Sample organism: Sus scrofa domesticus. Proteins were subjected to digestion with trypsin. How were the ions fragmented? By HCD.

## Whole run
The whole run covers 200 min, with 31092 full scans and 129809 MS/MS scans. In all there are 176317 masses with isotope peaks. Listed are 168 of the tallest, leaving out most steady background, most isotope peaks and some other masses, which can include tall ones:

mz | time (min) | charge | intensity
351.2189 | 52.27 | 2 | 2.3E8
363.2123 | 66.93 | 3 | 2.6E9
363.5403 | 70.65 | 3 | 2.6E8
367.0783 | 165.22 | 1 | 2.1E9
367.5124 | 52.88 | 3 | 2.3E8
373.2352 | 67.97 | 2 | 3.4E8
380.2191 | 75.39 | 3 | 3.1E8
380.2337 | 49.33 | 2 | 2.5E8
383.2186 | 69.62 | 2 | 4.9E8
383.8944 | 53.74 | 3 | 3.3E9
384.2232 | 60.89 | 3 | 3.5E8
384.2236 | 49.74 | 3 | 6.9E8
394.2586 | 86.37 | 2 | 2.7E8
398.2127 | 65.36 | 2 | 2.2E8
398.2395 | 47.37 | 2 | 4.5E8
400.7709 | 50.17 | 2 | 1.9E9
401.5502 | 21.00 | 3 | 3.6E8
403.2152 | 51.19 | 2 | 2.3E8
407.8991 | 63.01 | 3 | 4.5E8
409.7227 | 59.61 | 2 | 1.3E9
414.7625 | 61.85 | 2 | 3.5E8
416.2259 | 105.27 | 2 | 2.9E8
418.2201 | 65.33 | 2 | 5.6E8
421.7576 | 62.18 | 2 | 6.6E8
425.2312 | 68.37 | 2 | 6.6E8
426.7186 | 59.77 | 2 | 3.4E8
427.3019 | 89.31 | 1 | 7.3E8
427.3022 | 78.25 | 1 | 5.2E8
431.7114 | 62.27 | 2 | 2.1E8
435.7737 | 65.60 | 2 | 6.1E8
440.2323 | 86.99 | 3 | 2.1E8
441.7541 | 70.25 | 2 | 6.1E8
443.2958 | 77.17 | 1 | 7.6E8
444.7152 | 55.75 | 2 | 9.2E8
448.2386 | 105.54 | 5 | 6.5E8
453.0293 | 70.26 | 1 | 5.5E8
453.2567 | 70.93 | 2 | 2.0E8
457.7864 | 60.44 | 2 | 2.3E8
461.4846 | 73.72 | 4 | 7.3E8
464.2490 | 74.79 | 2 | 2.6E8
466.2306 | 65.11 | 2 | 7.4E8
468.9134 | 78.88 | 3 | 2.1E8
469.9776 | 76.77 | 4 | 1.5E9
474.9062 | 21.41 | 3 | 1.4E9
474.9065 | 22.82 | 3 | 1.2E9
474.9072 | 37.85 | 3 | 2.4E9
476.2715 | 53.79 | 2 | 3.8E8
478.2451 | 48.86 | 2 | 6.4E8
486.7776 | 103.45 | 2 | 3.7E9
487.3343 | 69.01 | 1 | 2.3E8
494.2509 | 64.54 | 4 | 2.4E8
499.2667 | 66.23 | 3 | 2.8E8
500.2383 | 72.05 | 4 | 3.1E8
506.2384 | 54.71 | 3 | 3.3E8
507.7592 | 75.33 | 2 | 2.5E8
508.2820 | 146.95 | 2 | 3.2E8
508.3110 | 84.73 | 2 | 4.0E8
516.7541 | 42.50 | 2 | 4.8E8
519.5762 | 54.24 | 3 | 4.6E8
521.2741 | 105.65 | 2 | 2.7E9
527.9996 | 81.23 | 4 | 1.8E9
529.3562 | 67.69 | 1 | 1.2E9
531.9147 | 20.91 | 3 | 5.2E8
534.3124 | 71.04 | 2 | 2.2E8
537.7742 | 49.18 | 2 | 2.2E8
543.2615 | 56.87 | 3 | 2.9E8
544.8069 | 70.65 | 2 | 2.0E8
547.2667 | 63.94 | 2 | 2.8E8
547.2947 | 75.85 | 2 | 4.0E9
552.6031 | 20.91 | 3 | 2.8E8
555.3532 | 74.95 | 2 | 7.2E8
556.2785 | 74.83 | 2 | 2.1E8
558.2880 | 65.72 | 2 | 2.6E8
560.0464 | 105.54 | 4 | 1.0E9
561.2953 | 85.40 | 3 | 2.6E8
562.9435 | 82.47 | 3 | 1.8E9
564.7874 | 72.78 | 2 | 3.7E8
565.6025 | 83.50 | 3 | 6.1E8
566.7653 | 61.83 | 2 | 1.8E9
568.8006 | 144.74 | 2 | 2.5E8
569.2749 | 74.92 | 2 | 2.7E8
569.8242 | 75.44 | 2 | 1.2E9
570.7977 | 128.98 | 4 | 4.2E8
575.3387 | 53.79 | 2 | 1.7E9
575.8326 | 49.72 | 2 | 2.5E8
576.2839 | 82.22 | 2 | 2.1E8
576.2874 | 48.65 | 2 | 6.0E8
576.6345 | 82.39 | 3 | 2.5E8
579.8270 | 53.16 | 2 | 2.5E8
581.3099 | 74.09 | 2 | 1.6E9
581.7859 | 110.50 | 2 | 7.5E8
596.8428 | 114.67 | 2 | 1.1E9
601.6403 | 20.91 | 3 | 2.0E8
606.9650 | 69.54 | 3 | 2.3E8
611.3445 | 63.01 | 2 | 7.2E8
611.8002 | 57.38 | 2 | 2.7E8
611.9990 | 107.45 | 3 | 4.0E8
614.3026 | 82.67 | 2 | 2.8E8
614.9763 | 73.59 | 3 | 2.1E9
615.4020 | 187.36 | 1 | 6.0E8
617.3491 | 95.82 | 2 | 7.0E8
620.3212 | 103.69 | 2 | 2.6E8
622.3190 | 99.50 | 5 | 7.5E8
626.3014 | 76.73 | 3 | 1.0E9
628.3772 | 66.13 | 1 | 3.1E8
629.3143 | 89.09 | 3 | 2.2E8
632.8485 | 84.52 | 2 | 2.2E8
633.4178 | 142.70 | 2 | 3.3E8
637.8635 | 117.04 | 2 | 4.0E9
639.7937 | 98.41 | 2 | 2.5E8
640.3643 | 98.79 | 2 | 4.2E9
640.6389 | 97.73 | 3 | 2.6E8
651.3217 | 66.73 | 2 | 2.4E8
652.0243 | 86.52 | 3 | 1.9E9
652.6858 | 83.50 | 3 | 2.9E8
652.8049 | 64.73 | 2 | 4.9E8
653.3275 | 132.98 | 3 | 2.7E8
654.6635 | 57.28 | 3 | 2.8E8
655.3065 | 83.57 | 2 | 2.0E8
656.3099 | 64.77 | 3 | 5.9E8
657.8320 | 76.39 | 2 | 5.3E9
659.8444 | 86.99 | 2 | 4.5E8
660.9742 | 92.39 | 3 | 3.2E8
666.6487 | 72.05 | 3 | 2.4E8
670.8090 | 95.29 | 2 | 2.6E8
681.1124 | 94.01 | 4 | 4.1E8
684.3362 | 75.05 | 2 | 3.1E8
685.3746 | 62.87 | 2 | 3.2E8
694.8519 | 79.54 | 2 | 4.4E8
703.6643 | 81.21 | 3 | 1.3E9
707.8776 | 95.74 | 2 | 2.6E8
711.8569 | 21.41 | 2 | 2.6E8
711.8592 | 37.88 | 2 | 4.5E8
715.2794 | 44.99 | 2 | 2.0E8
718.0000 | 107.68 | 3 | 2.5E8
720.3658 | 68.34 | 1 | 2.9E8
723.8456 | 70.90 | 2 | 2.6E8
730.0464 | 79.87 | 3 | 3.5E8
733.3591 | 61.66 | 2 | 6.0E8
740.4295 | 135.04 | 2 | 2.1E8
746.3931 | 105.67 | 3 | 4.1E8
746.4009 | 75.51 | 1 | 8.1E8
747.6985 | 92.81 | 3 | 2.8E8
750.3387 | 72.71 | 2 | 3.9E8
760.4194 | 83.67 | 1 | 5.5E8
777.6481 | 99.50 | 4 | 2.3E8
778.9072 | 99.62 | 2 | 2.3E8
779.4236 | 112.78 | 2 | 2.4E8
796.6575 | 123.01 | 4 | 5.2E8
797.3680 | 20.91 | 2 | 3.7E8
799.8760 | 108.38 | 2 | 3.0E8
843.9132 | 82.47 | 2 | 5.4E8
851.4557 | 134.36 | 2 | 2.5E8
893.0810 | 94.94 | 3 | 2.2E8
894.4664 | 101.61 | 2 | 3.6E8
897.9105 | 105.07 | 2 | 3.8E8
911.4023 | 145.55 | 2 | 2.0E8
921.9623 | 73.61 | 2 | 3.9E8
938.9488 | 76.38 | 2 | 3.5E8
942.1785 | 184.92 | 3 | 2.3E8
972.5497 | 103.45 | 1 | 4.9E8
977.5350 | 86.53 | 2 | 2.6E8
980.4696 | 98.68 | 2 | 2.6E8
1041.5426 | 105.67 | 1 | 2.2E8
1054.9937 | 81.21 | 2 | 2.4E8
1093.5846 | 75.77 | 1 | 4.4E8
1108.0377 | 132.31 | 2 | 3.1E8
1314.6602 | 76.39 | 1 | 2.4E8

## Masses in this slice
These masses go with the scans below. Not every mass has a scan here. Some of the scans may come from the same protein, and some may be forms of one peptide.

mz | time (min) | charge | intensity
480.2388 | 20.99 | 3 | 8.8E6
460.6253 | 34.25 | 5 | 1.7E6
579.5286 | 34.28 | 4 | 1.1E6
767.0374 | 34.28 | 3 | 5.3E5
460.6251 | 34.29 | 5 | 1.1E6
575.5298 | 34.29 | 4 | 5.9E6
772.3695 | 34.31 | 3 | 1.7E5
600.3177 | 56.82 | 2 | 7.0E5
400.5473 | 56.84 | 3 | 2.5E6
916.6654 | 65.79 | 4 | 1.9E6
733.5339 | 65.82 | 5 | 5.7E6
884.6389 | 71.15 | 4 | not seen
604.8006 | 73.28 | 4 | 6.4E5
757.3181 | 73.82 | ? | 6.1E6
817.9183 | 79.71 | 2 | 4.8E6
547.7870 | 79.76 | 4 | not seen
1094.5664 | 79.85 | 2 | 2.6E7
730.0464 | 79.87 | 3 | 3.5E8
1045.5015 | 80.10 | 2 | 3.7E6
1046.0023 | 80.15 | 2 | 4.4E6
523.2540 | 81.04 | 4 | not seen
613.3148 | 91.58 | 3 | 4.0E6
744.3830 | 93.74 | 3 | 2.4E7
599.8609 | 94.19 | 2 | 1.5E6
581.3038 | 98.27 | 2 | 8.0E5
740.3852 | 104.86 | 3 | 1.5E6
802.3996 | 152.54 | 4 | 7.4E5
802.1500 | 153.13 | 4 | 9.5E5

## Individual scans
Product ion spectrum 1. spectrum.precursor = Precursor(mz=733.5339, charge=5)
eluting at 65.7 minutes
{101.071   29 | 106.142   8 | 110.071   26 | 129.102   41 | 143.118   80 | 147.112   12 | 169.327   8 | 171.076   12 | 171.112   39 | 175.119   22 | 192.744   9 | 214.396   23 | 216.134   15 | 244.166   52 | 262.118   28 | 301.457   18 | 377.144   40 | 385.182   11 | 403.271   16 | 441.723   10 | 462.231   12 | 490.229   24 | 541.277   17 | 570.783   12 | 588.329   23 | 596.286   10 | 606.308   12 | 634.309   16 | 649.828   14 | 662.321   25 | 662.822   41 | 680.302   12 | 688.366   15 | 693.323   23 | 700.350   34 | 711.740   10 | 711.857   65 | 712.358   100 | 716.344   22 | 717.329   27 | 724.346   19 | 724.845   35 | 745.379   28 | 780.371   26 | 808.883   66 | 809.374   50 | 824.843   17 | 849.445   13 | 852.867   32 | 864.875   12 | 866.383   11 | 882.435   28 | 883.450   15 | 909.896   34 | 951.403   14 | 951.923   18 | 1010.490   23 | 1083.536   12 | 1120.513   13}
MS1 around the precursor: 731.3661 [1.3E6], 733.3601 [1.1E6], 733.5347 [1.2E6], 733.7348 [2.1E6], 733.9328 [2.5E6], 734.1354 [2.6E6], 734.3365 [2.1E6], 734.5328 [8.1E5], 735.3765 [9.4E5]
Peak identities: 147.112: y1 +K; 588.329: y5; 849.445: y7 +FN; 570.783: y10^2 +GPH; 606.308: y11^2 +A; 649.828: y12^2 +S; 700.350: y13^2 +T; 780.371: y14^2 +C[Carbamidomethyl]; 808.883: y15^2 +G; 171.112: b2 +GL; 680.302: b7; 1120.513: b11; 693.323: b13^2 +HQ; 852.867: b16^2 +FGD; 909.896: b17^2 +N; 129.102: y1-18; 866.383: b9-18; 951.403: b18-18^2; 951.923: b18-17^2; 143.118: a2; 101.071: imm. Q; 110.071: imm. H
Candidates, best first: {"GLAEGDHGFHVHQFGDNTQGC[Carbamidomethyl]TSAGPHFNPESKK": "90%"}

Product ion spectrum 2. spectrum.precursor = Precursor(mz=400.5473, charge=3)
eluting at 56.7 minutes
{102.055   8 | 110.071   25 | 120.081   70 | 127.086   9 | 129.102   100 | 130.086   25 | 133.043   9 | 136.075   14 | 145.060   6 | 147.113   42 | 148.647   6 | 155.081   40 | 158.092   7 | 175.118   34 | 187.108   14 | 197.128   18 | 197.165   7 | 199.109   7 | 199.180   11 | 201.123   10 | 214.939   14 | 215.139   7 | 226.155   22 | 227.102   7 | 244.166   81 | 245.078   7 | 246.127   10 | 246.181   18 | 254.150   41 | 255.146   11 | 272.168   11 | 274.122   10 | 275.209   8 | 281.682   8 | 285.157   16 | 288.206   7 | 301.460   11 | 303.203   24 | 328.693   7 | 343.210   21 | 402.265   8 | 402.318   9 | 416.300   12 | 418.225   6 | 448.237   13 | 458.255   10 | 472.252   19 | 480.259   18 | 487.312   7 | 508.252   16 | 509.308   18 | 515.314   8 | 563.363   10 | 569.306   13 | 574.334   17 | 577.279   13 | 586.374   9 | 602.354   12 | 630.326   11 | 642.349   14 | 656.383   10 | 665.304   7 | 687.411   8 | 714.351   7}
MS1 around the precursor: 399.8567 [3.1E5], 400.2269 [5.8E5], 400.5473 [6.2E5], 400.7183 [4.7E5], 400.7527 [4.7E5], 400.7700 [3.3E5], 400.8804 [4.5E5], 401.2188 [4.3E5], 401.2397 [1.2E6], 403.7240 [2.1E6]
Peak identities: 175.118: y1 +R; 272.168: y2 +P; 343.210: y3 +A; 472.252: y4 +E; 569.306: y5 +P; 285.157: y5^2; 630.326: b5; 158.092: y1-17; 255.146: y2-17; 102.055: imm. E; 133.043: imm. C(cam)
Candidates, best first: {"KIC[Carbamidomethyl]LDPEAPR with an M+1 precursor": "90%"}

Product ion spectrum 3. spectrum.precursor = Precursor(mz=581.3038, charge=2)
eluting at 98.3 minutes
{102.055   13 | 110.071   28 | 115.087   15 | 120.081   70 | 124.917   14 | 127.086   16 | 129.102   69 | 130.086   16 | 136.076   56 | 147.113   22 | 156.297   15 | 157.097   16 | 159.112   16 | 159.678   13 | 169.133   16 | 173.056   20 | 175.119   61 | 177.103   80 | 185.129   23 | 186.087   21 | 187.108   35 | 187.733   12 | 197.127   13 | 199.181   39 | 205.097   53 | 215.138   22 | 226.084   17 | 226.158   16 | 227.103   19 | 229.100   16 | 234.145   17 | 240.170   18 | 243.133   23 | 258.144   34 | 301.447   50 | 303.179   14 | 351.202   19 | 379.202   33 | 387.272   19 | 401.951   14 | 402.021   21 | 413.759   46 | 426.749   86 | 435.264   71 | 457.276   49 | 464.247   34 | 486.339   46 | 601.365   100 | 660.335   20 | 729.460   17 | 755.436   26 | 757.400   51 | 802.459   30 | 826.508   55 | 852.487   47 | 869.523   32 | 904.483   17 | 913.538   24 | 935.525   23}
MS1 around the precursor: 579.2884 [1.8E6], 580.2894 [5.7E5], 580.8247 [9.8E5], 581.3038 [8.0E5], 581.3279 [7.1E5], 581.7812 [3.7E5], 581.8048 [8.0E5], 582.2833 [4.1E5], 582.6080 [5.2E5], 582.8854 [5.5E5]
Peak identities: 175.119: y1 +R; 757.400: y7; 379.202: y7^2; 187.108: b2 +SV; 258.144: b3 +A; 159.112: a2; 120.081: imm. F
Candidates, best first: {"SVAFPPFPSGR": "65%"}

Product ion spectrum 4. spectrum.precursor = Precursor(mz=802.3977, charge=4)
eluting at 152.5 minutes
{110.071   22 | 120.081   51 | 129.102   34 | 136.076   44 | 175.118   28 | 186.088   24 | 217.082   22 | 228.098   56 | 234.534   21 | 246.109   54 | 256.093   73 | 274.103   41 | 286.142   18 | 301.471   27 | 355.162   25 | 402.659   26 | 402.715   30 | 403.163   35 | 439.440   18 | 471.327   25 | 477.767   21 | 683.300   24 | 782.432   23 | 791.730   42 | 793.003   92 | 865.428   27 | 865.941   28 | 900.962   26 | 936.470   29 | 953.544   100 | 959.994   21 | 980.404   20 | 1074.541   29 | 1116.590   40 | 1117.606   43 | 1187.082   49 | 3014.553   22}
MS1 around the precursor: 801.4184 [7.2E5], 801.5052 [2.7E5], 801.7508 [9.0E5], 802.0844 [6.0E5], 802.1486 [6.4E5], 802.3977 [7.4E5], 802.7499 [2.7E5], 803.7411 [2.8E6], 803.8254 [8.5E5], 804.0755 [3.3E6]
Peak identities: 175.118: y1 +R; 782.432: y6; 900.962: y15^2; 936.470: y16^2 +A; 1074.541: y18^2 +FE; 1187.082: y21^2 +PGA; 791.730: y21^3; 246.109: b3 +SGT; 228.098: b3-18; 110.071: imm. H; 120.081: imm. F; 136.076: imm. Y
Candidates, best first: {"SGTIGSSELPGAFEAAGFHLNEHLYSMIIR with an M+2 precursor": "60%"}

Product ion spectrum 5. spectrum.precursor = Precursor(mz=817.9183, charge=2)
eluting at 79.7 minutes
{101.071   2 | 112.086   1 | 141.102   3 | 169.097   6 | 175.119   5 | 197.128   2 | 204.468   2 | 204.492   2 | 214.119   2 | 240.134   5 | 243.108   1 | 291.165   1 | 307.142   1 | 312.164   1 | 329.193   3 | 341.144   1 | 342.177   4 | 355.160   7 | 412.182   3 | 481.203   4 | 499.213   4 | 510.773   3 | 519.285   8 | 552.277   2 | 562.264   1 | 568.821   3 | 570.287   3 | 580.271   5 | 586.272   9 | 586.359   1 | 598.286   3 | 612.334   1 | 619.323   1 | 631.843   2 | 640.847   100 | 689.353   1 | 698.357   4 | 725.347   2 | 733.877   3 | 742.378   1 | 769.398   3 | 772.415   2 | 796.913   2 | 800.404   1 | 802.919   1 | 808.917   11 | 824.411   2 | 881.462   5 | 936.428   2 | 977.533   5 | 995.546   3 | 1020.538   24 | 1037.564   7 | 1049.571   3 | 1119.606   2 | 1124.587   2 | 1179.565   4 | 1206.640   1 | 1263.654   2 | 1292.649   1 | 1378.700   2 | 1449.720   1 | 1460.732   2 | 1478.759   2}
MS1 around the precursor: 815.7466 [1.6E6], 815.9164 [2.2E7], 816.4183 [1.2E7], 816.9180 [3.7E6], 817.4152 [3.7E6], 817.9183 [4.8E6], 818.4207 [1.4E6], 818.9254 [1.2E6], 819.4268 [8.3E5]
Peak identities: 175.119: y1 +R; 329.193: y3 +PG; 586.272: y5 +PC[Carbamidomethyl]; 742.378: y6 +R; 1037.564: y9 +PVV; 519.285: y9^2; 568.821: y10^2 +V; 612.334: y11^2 +S; 640.847: y12^2 +G; 698.357: y13^2 +D; 733.877: y14^2 +A; 769.398: y15^2 +A; 169.097: b2 +PA; 240.134: b3 +A; 355.160: b4 +D; 412.182: b5 +G; 499.213: b6 +S; 598.286: b7 +V; 1049.571: b11; 1460.732: b15; 312.164: y3-17; 725.347: y6-17; 824.411: y7-17; 1020.538: y9-17; 510.773: y9-17^2; 1119.606: y10-17; 1206.640: y11-17; 1263.654: y12-17; 631.843: y12-18^2; 689.353: y13-18^2; 1449.720: y14-17; 481.203: b6-18; 580.271: b7-18; 141.102: a2; 570.287: a7; 808.917: precursor-18^2; 197.128: internal VP; 112.086: imm. R-17
Candidates, best first: {"PAADGSVPVVRPC[Carbamidomethyl]PGR": "90%"}

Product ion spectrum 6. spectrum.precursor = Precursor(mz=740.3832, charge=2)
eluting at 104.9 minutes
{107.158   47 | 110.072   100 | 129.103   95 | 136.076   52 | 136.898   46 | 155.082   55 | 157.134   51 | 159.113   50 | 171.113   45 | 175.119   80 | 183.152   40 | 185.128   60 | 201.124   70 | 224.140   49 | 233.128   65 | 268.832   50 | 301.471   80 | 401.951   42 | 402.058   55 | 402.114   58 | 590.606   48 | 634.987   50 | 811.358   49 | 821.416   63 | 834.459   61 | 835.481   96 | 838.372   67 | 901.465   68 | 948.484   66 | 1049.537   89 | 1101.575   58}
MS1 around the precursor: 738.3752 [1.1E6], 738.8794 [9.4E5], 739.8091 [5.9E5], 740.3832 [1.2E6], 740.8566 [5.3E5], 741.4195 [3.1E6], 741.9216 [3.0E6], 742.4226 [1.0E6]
Peak identities: 175.119: y1 +R; 948.484: y8; 1049.537: y9 +T; 171.113: b2 +IG; 1101.575: b10-18; 136.076: imm. Y
Candidates, best first: {"IGPYTNFVNIGER": "90%"}

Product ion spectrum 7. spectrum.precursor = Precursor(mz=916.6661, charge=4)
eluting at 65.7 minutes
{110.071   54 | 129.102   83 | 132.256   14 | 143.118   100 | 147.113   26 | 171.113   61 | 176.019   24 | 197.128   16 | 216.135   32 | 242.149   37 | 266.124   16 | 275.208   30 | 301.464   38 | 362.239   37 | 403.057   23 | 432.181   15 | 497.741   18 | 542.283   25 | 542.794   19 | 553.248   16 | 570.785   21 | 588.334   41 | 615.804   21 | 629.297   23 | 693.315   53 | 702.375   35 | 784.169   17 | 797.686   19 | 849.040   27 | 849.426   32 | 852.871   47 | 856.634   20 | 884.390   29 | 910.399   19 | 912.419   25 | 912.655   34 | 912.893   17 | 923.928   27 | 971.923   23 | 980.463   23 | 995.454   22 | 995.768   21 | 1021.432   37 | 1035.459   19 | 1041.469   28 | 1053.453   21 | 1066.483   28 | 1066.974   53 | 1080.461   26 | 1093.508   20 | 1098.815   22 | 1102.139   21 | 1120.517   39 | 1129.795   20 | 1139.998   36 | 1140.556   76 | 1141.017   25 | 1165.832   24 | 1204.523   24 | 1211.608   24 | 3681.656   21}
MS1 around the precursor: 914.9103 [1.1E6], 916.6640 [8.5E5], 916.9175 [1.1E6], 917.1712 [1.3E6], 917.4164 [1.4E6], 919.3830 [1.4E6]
Same neutral mass as scan 1, at another charge and at about the same time. The peaks in common include scan 1's b2, b11, b13^2, b16^2, y1, y5 and y10^2.
Peak identities: 147.113: y1 +K; 275.208: y2 +K; 362.239: y3 +S; 588.334: y5 +PE; 702.375: y6 +N; 542.283: y9^2 +PHF; 570.785: y10^2 +G; 1211.608: y11 +A; 980.463: y18^2; 1066.483: y20^2 +GD; 1139.998: y21^2 +F; 995.454: y27^3; 171.113: b2 +GL; 242.149: b3 +A; 884.390: b9; 1021.432: b10 +H; 1120.517: b11 +V; 629.297: b12^2 +H; 693.315: b13^2 +Q; 852.871: b16^2 +FGD; 129.102: y1-18; 971.923: y18-17^2; 143.118: a2; 912.419: precursor-17^4; 216.135: internal SK; 266.124: internal HQ; 110.071: imm. H
Candidates, best first: {"GLAEGDHGFHVHQFGDNTQGC[Carbamidomethyl]TSAGPHFNPESKK": "99%"}

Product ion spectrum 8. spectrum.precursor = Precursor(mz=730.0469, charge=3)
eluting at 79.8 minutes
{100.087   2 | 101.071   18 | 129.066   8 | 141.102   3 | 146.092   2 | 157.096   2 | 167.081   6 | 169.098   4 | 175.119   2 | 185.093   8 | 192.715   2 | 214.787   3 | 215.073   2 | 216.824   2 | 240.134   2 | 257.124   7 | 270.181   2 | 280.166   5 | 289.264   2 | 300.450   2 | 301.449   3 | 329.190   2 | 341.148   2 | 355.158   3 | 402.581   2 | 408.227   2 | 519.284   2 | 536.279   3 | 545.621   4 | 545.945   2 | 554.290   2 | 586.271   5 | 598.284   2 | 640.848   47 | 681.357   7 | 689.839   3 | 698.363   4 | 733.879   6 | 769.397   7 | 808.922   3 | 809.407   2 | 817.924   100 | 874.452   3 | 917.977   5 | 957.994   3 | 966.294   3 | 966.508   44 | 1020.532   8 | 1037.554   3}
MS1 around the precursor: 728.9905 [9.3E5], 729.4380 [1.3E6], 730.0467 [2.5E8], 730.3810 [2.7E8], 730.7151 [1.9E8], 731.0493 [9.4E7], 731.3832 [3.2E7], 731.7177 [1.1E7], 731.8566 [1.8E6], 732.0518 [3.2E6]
Compared with scan 5, this peptide measures about 553.30 Da heavier. Recurring here: that scan's y3, y5, y9, y9^2, y12^2, y13^2, y14^2 and y15^2.
Peak identities: 175.119: y1 +R; 329.190: y3 +PG; 586.271: y5 +PC[Carbamidomethyl]; 1037.554: y9; 519.284: y9^2; 640.848: y12^2 +GSV; 698.363: y13^2 +D; 733.879: y14^2 +A; 769.397: y15^2 +A; 817.924: y16^2 +P; 874.452: y17^2 +I; 917.977: y18^2 +S; 966.508: y19^2 +P; 129.066: b2 +GA; 257.124: b3 +Q; 554.290: b6 +PSI; 1020.532: y9-17; 689.839: y13-17^2; 808.922: y16-18^2; 809.407: y16-17^2; 957.994: y19-17^2; 536.279: b6-18; 101.071: a2; 141.102: internal PA-28; 157.096: internal PS-28; 167.081: internal PS-18; 169.098: internal PA; 185.093: internal PS; 240.134: internal PAA; 355.158: internal PAAD
Candidates, best first: {"GAQPSIPAADGSVPVVRPC[Carbamidomethyl]PGR": "99%"}

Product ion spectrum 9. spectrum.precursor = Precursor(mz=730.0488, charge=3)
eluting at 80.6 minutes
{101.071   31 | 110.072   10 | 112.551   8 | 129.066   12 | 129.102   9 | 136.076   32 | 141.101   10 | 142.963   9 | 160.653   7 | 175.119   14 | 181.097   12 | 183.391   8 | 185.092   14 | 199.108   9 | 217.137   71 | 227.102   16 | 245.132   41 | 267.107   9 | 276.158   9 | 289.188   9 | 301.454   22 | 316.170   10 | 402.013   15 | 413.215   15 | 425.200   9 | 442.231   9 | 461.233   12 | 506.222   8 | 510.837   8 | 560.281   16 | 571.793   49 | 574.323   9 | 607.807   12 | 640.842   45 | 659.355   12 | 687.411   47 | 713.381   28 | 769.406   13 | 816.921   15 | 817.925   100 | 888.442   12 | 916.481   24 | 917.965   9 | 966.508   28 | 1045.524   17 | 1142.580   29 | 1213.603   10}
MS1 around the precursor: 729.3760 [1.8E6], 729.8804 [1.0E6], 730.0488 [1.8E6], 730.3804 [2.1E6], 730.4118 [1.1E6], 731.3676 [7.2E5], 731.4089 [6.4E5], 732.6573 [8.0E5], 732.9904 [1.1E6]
The same precursor as scan 8. The peaks in common include scan 8's b2, y1, y12^2, y15^2, y16^2 and y19^2.
Peak identities: 175.119: y1 +R; 640.842: y12^2; 769.406: y15^2 +AAD; 817.925: y16^2 +P; 966.508: y19^2 +PSI; 129.066: b2 +GA; 101.071: a2
Candidates, best first: {"GAQPSIPAADGSVPVVRPC[Carbamidomethyl]PGR": "90%"}

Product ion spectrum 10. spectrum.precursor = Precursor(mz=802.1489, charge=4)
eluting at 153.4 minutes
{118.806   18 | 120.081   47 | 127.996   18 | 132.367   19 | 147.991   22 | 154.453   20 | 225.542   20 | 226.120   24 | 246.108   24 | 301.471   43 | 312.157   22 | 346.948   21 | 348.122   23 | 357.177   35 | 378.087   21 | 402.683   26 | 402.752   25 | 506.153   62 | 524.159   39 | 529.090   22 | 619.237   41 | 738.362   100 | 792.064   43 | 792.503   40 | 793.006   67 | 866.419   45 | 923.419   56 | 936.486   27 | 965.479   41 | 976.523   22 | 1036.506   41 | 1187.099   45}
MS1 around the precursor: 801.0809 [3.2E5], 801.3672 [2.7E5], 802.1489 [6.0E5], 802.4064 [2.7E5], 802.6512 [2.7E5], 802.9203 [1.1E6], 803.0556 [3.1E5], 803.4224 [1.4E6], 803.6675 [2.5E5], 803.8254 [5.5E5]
Peak identities: 936.486: y16^2; 1187.099: y21^2; 246.108: b3 +SGT; 965.479: b20^2; 120.081: imm. F
Candidates, best first: {"SGTIGSSELPGAFEAAGFHLNEHLYSMIIR with an M+1 precursor": "55%"}

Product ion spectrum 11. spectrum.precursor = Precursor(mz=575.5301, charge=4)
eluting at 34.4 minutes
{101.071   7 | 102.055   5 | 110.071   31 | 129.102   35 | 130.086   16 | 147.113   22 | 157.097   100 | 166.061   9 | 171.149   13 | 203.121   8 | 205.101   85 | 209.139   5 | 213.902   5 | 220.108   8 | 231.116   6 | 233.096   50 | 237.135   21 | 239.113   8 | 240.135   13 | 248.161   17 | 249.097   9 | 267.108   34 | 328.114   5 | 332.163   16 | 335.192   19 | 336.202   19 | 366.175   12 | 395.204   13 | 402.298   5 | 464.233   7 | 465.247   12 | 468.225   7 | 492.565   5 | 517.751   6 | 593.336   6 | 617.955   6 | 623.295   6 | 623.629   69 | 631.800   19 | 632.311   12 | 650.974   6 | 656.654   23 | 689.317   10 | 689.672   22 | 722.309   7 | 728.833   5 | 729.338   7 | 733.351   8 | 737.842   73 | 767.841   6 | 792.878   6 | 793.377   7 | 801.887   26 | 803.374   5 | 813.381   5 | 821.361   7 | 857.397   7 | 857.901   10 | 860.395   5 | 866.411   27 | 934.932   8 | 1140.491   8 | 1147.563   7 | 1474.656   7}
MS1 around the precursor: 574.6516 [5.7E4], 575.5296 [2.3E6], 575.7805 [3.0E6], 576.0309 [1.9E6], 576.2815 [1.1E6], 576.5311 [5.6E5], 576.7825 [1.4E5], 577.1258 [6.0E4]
Peak identities: 147.113: y1 +K; 248.161: y2 +T; 335.192: y3 +S; 464.233: y4 +E; 821.361: y8; 517.751: y10^2 +GR; 1147.563: y11 +L; 631.800: y12^2 +D; 689.317: y13^2 +D; 1474.656: y14 +P; 737.842: y14^2; 801.887: y15^2 +K; 866.411: y16^2 +E; 934.932: y17^2 +H; 623.629: y17^3; 656.654: y18^3 +V; 689.672: y19^3 +V; 733.351: y20^3 +M; 233.096: b2 +TM; 332.163: b3 +V; 129.102: y1-18; 130.086: y1-17; 623.295: y12-17^2; 728.833: y14-18^2; 792.878: y15-18^2; 793.377: y15-17^2; 857.397: y16-18^2; 857.901: y16-17^2; 205.101: a2; 203.121: internal MV-28; 209.139: internal VH-28; 231.116: internal MV; 237.135: internal VH; 239.113: internal HE-28; 249.097: internal HE-18; 267.108: internal HE; 328.114: internal PDD; 336.202: internal VVH; 366.175: internal VHE; 395.204: internal HEK; 465.247: internal VVHE; 102.055: imm. E; 110.071: imm. H; 729.338: y14-18^2 iso1
Candidates, best first: {"TMVVHEKPDDLGRGGNEESTK": "99%"}

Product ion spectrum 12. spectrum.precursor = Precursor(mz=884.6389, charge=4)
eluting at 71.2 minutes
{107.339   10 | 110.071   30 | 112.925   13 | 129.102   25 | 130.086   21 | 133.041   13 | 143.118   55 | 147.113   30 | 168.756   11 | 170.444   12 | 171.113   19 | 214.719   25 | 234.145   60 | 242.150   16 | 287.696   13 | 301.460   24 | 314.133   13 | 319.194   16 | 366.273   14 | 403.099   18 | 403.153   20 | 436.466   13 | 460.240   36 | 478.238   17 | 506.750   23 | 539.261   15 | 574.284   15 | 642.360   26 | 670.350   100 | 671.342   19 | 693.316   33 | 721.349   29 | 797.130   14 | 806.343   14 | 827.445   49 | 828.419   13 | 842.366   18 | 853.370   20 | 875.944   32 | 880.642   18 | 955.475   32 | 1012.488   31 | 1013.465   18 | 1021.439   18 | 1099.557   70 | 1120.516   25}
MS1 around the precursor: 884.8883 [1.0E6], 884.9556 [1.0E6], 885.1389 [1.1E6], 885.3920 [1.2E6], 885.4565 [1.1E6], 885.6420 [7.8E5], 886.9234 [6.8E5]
Relative to scan 1, this peptide measures about 128.11 Da lighter. The peaks in common include scan 1's b2, b11, b13^2 and y1. Moved by the same mass: scan 1's y7 to 721.349 (y6 here).
Peak identities: 147.113: y1 +K; 234.145: y2 +S; 460.240: y4 +PE; 574.284: y5 +N; 721.349: y6 +F; 955.475: y8 +PH; 478.238: y8^2; 1012.488: y9 +G; 506.750: y9^2; 171.113: b2 +GL; 242.150: b3 +A; 1021.439: b10; 1120.516: b11 +V; 693.316: b13^2 +HQ; 129.102: y1-18; 130.086: y1-17; 143.118: a2; 314.133: internal PES; 110.071: imm. H; 133.041: imm. C(cam)
Candidates, best first: {"GLAEGDHGFHVHQFGDNTQGC[Carbamidomethyl]TSAGPHFNPESK": "90%"}

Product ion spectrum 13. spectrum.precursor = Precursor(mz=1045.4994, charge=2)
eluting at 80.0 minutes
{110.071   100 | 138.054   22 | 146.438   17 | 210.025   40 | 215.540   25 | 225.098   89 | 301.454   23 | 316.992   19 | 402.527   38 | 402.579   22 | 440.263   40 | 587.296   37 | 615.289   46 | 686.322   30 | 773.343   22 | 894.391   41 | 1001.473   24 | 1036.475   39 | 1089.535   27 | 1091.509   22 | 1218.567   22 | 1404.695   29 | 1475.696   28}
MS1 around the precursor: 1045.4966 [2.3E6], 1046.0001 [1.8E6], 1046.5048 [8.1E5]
Peak identities: 440.263: y4; 1089.535: y11; 1218.567: y12 +E; 1404.695: y14 +SV; 1475.696: y15 +A; 225.098: b2 +HS; 615.289: b6; 686.322: b7 +A; 773.343: b8 +S; 1001.473: b10 +VE; 894.391: b18^2; 587.296: a6; 1036.475: precursor-18^2; 110.071: imm. H
Candidates, best first: {"HSFSGVASVESASGEAFHVGK": "90%"}

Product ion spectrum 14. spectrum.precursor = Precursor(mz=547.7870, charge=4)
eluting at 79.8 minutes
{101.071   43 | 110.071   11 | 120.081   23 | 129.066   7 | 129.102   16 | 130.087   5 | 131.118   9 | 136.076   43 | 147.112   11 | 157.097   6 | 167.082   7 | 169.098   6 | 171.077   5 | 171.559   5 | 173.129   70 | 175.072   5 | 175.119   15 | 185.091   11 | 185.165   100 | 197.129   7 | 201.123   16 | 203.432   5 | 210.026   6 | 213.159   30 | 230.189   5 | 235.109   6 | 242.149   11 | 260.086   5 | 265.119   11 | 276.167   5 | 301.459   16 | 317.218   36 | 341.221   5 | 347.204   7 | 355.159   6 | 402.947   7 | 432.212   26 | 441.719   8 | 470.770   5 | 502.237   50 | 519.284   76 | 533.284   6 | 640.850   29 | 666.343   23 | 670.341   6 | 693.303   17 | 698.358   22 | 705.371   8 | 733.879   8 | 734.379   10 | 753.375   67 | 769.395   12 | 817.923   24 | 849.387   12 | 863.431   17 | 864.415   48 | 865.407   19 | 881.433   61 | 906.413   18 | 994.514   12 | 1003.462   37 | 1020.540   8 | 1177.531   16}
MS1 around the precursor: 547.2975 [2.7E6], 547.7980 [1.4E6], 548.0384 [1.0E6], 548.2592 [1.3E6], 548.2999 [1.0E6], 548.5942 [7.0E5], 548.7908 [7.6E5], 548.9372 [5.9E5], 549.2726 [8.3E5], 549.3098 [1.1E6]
Same neutral mass as scan 8, in a different charge state and at about the same time. Recurring here: that scan's b2, y1, y9^2, y12^2, y13^2, y14^2, y15^2 and y16^2.
Peak identities: 175.119: y1 +R; 470.770: y8^2; 519.284: y9^2 +P; 640.850: y12^2 +GSV; 698.358: y13^2 +D; 733.879: y14^2 +A; 769.395: y15^2 +A; 817.923: y16^2 +P; 129.066: b2 +GA; 1020.540: y9-17; 101.071: a2; 260.086: internal DGS; 355.159: internal PAAD; 734.379: y14^2 iso1
Candidates, best first: {"GAQPSIPAADGSVPVVRPC[Carbamidomethyl]PGR": "90%"}
Another precursor seems to contribute: VLQSFSDGLK/2 at m/z 547.30, with 147.112: y1; 213.159: b2; 317.218: y3; 666.343: y6; 753.375: y7; 881.433: y8; 994.514: y9

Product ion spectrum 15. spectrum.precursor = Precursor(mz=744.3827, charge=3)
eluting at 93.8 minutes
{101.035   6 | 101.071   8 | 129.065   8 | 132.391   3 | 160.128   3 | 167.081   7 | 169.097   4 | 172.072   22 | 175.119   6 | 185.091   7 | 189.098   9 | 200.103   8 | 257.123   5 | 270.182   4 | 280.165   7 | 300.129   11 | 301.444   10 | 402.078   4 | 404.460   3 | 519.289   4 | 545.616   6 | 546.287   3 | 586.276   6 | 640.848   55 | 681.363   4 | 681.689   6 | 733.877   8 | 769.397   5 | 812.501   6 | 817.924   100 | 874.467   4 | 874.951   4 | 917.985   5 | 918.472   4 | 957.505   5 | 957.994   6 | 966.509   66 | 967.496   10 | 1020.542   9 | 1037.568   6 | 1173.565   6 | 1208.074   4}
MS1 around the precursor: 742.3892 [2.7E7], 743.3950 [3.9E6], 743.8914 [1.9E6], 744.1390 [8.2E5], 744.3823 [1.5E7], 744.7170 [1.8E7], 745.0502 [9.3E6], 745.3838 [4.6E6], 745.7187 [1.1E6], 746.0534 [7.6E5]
Relative to scan 9, the neutral mass is about 43.00 Da heavier. Shared peaks include that scan's y1, y12^2, y15^2, y16^2 and y19^2. Moved by the same mass: scan 9's b2 to 172.072.
Peak identities: 175.119: y1 +R; 586.276: y5; 1037.568: y9; 519.289: y9^2; 640.848: y12^2 +GSV; 733.877: y14^2 +AD; 769.397: y15^2 +A; 817.924: y16^2 +P; 874.467: y17^2 +I; 917.985: y18^2 +S; 966.509: y19^2 +P; 101.035: b1 +[Carbamyl]-G; 172.072: b2 +A; 300.129: b3 +Q; 1020.542: y9-17; 957.505: y19-18^2; 957.994: y19-17^2; 167.081: internal PS-18; 169.097: internal PA; 185.091: internal PS; 200.103: internal AQ; 101.071: imm. Q
Candidates, best first: {"[Carbamyl]-GAQPSIPAADGSVPVVRPC[Carbamidomethyl]PGR": "80%"}

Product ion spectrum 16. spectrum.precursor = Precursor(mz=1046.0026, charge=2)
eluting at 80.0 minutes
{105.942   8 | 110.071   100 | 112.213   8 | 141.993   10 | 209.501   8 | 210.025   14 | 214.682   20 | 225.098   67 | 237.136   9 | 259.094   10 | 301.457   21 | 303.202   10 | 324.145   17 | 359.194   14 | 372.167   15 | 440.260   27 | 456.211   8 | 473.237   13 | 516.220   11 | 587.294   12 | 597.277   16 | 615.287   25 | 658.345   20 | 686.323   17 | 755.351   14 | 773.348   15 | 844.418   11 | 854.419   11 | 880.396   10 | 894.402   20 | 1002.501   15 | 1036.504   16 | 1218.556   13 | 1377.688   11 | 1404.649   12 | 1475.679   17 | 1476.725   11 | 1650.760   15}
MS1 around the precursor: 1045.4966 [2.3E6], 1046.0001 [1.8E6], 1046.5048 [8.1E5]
Peak identities: 303.202: y3 +VGK; 440.260: y4 +H; 844.418: y8; 1002.501: y10 +AS; 1218.556: y12 +ES; 1404.649: y14 +SV; 225.098: b2 +HS; 372.167: b3 +F; 516.220: b5 +SG; 615.287: b6 +V; 686.323: b7 +A; 773.348: b8 +S; 1650.760: b17; 894.402: b18^2 +H; 597.277: b6-18; 755.351: b8-18; 854.419: b9-18; 587.294: a6; 1036.504: precursor-18^2; 237.136: internal HV; 110.071: imm. H
Candidates, best first: {"HSFSGVASVESASGEAFHVGK with an M+1 precursor": "99%"}

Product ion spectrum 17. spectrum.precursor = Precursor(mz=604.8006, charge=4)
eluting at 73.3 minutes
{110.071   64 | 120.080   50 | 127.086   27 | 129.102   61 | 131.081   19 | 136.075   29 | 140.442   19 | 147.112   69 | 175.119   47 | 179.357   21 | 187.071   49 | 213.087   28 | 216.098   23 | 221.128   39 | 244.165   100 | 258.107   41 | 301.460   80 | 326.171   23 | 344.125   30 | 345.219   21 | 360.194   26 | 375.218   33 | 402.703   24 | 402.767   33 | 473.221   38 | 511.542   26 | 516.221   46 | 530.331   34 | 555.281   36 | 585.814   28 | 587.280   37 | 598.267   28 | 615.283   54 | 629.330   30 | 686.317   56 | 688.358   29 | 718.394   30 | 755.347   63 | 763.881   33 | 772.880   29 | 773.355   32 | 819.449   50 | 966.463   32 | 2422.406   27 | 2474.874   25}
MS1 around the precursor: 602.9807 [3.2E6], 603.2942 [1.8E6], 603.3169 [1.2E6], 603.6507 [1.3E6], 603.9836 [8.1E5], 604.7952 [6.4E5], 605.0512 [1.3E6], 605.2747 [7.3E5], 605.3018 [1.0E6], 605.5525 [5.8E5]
Relative to scan 13, the neutral mass is about 326.19 Da heavier. Recurring here: that scan's b6, b7 and b8.
Peak identities: 147.112: y1 +K; 244.165: y2 +P; 345.219: y3 +T; 530.331: y5 +GK; 585.814: y11^2; 629.330: y12^2 +S; 772.880: y15^2 +ESA; 516.221: b5; 615.283: b6 +V; 686.317: b7 +A; 773.355: b8 +S; 129.102: y1-18; 375.218: y7-17^2; 763.881: y15-18^2; 755.347: b8-18; 187.071: internal GE; 216.098: internal ASG; 258.107: internal GEA; 110.071: imm. H; 120.080: imm. F
Candidates, best first: {"HSFSGVASVESASGEAFHVGKTPK": "90%"}

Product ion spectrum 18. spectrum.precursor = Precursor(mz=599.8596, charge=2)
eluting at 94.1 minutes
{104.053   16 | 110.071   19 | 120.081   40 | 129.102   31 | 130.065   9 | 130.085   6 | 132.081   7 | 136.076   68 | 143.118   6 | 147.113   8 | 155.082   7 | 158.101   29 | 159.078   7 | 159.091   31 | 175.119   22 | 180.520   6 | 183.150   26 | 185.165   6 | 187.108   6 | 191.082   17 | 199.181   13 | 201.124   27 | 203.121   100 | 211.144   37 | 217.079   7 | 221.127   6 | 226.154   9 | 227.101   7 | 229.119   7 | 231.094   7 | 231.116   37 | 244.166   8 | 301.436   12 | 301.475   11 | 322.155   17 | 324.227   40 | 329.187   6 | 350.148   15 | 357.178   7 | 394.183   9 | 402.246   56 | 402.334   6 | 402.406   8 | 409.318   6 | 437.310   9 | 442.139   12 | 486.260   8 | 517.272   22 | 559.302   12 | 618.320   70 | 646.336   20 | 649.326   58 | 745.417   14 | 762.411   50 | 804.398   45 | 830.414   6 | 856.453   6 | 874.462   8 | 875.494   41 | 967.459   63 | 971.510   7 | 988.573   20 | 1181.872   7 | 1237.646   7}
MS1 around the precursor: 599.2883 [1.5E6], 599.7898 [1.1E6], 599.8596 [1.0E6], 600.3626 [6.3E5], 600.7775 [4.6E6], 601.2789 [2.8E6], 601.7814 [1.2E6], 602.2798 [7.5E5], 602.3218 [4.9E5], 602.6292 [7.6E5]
Peak identities: 175.119: y1 +R; 649.326: y7; 762.411: y8 +I; 875.494: y9 +L; 988.573: y10 +L; 211.144: b2 +IP; 324.227: b3 +L; 437.310: b4 +L; 517.272: y5-18; 183.150: a2; 409.318: a4
Candidates, best first: {"IPLLIGGATTSR": "90%"}
Another precursor seems to contribute: MVYWTDVAGR/2 at m/z 599.29, with 231.116: b2; 402.246: y4; 618.320: y6; 804.398: y7; 967.459: y8

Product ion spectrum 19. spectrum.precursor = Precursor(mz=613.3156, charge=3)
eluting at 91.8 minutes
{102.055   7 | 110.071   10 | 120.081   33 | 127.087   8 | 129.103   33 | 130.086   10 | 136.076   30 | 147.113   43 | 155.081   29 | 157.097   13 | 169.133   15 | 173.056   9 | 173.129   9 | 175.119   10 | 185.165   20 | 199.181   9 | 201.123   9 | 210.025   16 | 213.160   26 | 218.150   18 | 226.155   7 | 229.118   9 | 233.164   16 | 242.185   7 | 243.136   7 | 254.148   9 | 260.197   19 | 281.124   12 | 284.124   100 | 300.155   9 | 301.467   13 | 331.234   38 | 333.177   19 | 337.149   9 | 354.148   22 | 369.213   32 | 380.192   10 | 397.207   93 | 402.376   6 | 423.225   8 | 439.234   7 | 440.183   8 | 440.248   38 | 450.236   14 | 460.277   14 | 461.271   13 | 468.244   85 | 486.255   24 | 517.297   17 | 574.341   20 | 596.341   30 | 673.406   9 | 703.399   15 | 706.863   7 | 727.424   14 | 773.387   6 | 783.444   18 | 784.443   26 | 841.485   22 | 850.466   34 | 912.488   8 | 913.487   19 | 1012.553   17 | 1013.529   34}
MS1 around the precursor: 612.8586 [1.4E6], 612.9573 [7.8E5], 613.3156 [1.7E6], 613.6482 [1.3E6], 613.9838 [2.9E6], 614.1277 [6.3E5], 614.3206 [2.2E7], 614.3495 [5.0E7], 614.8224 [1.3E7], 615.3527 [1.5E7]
Peak identities: 147.113: y1 +K; 333.177: y3 +GE; 461.271: y4 +K; 703.399: y6 +EL; 850.466: y7 +F; 1013.529: y8 +Y; 173.056: b2 +GD; 129.103: y1-18; 130.086: y1-17; 773.387: b15-17^2; 102.055: imm. E; 120.081: imm. F; 136.076: imm. Y
Candidates, best first: {"GDGPVQGTIYFELKGEK": "99%"}

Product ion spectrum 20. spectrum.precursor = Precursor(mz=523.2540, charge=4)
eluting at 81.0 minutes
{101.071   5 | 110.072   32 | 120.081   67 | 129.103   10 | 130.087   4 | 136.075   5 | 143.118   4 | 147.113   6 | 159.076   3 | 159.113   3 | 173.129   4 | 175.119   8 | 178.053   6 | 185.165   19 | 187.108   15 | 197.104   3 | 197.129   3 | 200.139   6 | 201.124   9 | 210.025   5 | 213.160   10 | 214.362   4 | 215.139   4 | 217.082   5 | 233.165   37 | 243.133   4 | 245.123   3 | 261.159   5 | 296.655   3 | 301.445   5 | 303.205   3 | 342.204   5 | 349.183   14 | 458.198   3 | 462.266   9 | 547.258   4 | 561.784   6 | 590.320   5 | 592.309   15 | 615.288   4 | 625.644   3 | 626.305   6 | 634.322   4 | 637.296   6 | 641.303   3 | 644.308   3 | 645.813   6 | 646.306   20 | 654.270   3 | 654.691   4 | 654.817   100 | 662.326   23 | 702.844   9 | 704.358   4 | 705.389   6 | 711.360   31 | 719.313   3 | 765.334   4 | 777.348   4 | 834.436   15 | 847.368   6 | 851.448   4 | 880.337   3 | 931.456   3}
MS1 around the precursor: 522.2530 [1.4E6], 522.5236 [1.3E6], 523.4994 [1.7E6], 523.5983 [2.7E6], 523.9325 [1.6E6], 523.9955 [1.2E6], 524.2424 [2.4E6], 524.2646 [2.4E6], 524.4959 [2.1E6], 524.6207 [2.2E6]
Peak identities: 147.113: y1 +K; 303.205: y3 +VG; 931.456: y9; 702.844: y14^2; 615.288: b6; 129.103: y1-18; 130.087: y1-17; 187.108: y2-17; 197.104: a2; 110.072: imm. H; 120.081: imm. F
Candidates, best first: {"HSFSGVASVESASGEAFHVGK": "90%"}

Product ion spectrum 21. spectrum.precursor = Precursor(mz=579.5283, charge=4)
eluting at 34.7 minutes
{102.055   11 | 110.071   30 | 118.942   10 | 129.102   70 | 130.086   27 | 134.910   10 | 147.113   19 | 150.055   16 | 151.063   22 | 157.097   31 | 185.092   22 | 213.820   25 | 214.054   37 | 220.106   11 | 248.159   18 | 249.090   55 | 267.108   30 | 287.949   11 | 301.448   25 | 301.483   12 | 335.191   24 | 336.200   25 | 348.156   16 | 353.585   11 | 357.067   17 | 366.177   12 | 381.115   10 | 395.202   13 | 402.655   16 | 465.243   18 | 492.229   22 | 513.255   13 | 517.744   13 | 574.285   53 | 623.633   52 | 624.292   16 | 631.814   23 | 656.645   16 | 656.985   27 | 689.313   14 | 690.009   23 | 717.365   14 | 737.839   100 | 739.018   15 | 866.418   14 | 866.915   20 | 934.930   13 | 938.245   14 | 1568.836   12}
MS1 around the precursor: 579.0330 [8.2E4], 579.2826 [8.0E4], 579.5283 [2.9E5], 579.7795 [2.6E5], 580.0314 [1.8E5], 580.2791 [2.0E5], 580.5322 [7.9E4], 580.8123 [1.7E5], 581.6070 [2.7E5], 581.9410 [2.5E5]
Relative to scan 11, this peptide measures about 15.99 Da heavier. Shared peaks include scan 11's y3, y10^2, y13^2, y14^2, y16^2, y17^2, y17^3 and y18^3. Moved by the same mass: scan 11's b2 to 249.090, b3 to 348.156.
Peak identities: 147.113: y1 +K; 248.159: y2 +T; 335.191: y3 +S; 517.744: y10^2; 574.285: y11^2 +L; 689.313: y13^2 +DD; 737.839: y14^2 +P; 492.229: y14^3; 866.418: y16^2 +EK; 934.930: y17^2 +H; 623.633: y17^3; 656.645: y18^3 +V; 249.090: b2 +TM[Oxidation]; 348.156: b3 +V; 129.102: y1-18; 130.086: y1-17; 185.092: b2-64; 267.108: internal HE; 336.200: internal VVH; 366.177: internal VHE; 395.202: internal HEK; 465.243: internal VVHE; 102.055: imm. E; 110.071: imm. H; 656.985: y18^3 iso1; 866.915: y16^2 iso1
Candidates, best first: {"TM[Oxidation]VVHEKPDDLGRGGNEESTK": "99%"}

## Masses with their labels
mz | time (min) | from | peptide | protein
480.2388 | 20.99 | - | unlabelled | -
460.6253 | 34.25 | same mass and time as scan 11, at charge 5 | TMVVHEKPDDLGRGGNEESTK | SOD1
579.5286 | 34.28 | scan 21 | TM[Oxidation]VVHEKPDDLGRGGNEESTK | SOD1
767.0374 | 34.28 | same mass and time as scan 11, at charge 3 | TMVVHEKPDDLGRGGNEESTK | SOD1
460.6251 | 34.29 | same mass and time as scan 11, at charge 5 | TMVVHEKPDDLGRGGNEESTK | SOD1
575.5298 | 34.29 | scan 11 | TMVVHEKPDDLGRGGNEESTK | SOD1
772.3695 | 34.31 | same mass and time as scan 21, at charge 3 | TM[Oxidation]VVHEKPDDLGRGGNEESTK | SOD1
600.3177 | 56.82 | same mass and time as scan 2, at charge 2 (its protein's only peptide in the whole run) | KIC[Carbamidomethyl]LDPEAPR with an M+1 precursor | PPBP (rests on one peptide)
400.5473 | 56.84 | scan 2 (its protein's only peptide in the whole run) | KIC[Carbamidomethyl]LDPEAPR with an M+1 precursor | PPBP (rests on one peptide)
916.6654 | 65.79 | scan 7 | GLAEGDHGFHVHQFGDNTQGC[Carbamidomethyl]TSAGPHFNPESKK | SOD1
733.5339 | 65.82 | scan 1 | GLAEGDHGFHVHQFGDNTQGC[Carbamidomethyl]TSAGPHFNPESKK | SOD1
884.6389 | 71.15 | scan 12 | GLAEGDHGFHVHQFGDNTQGC[Carbamidomethyl]TSAGPHFNPESK | SOD1
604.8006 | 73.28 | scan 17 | HSFSGVASVESASGEAFHVGKTPK | AHSG
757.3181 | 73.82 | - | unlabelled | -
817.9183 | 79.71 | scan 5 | PAADGSVPVVRPC[Carbamidomethyl]PGR | AHSG
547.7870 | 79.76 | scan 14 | GAQPSIPAADGSVPVVRPC[Carbamidomethyl]PGR | AHSG
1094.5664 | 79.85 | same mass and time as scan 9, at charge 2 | GAQPSIPAADGSVPVVRPC[Carbamidomethyl]PGR | AHSG
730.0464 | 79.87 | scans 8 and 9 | GAQPSIPAADGSVPVVRPC[Carbamidomethyl]PGR | AHSG
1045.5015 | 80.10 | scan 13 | HSFSGVASVESASGEAFHVGK | AHSG
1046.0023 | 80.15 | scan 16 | HSFSGVASVESASGEAFHVGK with an M+1 precursor | AHSG
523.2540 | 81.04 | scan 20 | HSFSGVASVESASGEAFHVGK | AHSG
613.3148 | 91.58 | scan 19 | GDGPVQGTIYFELKGEK | SOD1
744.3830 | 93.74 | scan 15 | [Carbamyl]-GAQPSIPAADGSVPVVRPC[Carbamidomethyl]PGR (uncertain) | AHSG, if the peptide is right
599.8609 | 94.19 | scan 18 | IPLLIGGATTSR | MTR
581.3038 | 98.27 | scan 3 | SVAFPPFPSGR (uncertain) | MACROH2A2, if the peptide is right
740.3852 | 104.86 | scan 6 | IGPYTNFVNIGER | MTR
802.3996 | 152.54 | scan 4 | SGTIGSSELPGAFEAAGFHLNEHLYSMIIR with an M+2 precursor (uncertain) | CAPNS1, if the peptide is right
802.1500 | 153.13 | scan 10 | SGTIGSSELPGAFEAAGFHLNEHLYSMIIR with an M+1 precursor (uncertain) | CAPNS1, if the peptide is right

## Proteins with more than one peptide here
- Scans 1, 7, 11, 12, 19 and 21: 4 peptides of Superoxide dismutase [Cu-Zn] (SOD1, P04178). These scans cover residues 11-27, 37-70 and 116-136 of its 153 residues.
- Scans 5, 8, 9, 13, 14, 16, 17 and 20: 4 peptides of Alpha-2-HS-glycoprotein (AHSG, P29700). These scans cover residues 311-356 of its 362 residues. Scan 15 may belong here too.
- Scans 6 and 18: 2 peptides of Methionine synthase (MTR, A0A8D1UIT0). These scans cover residues 365-377 and 854-865 of its 1265 residues.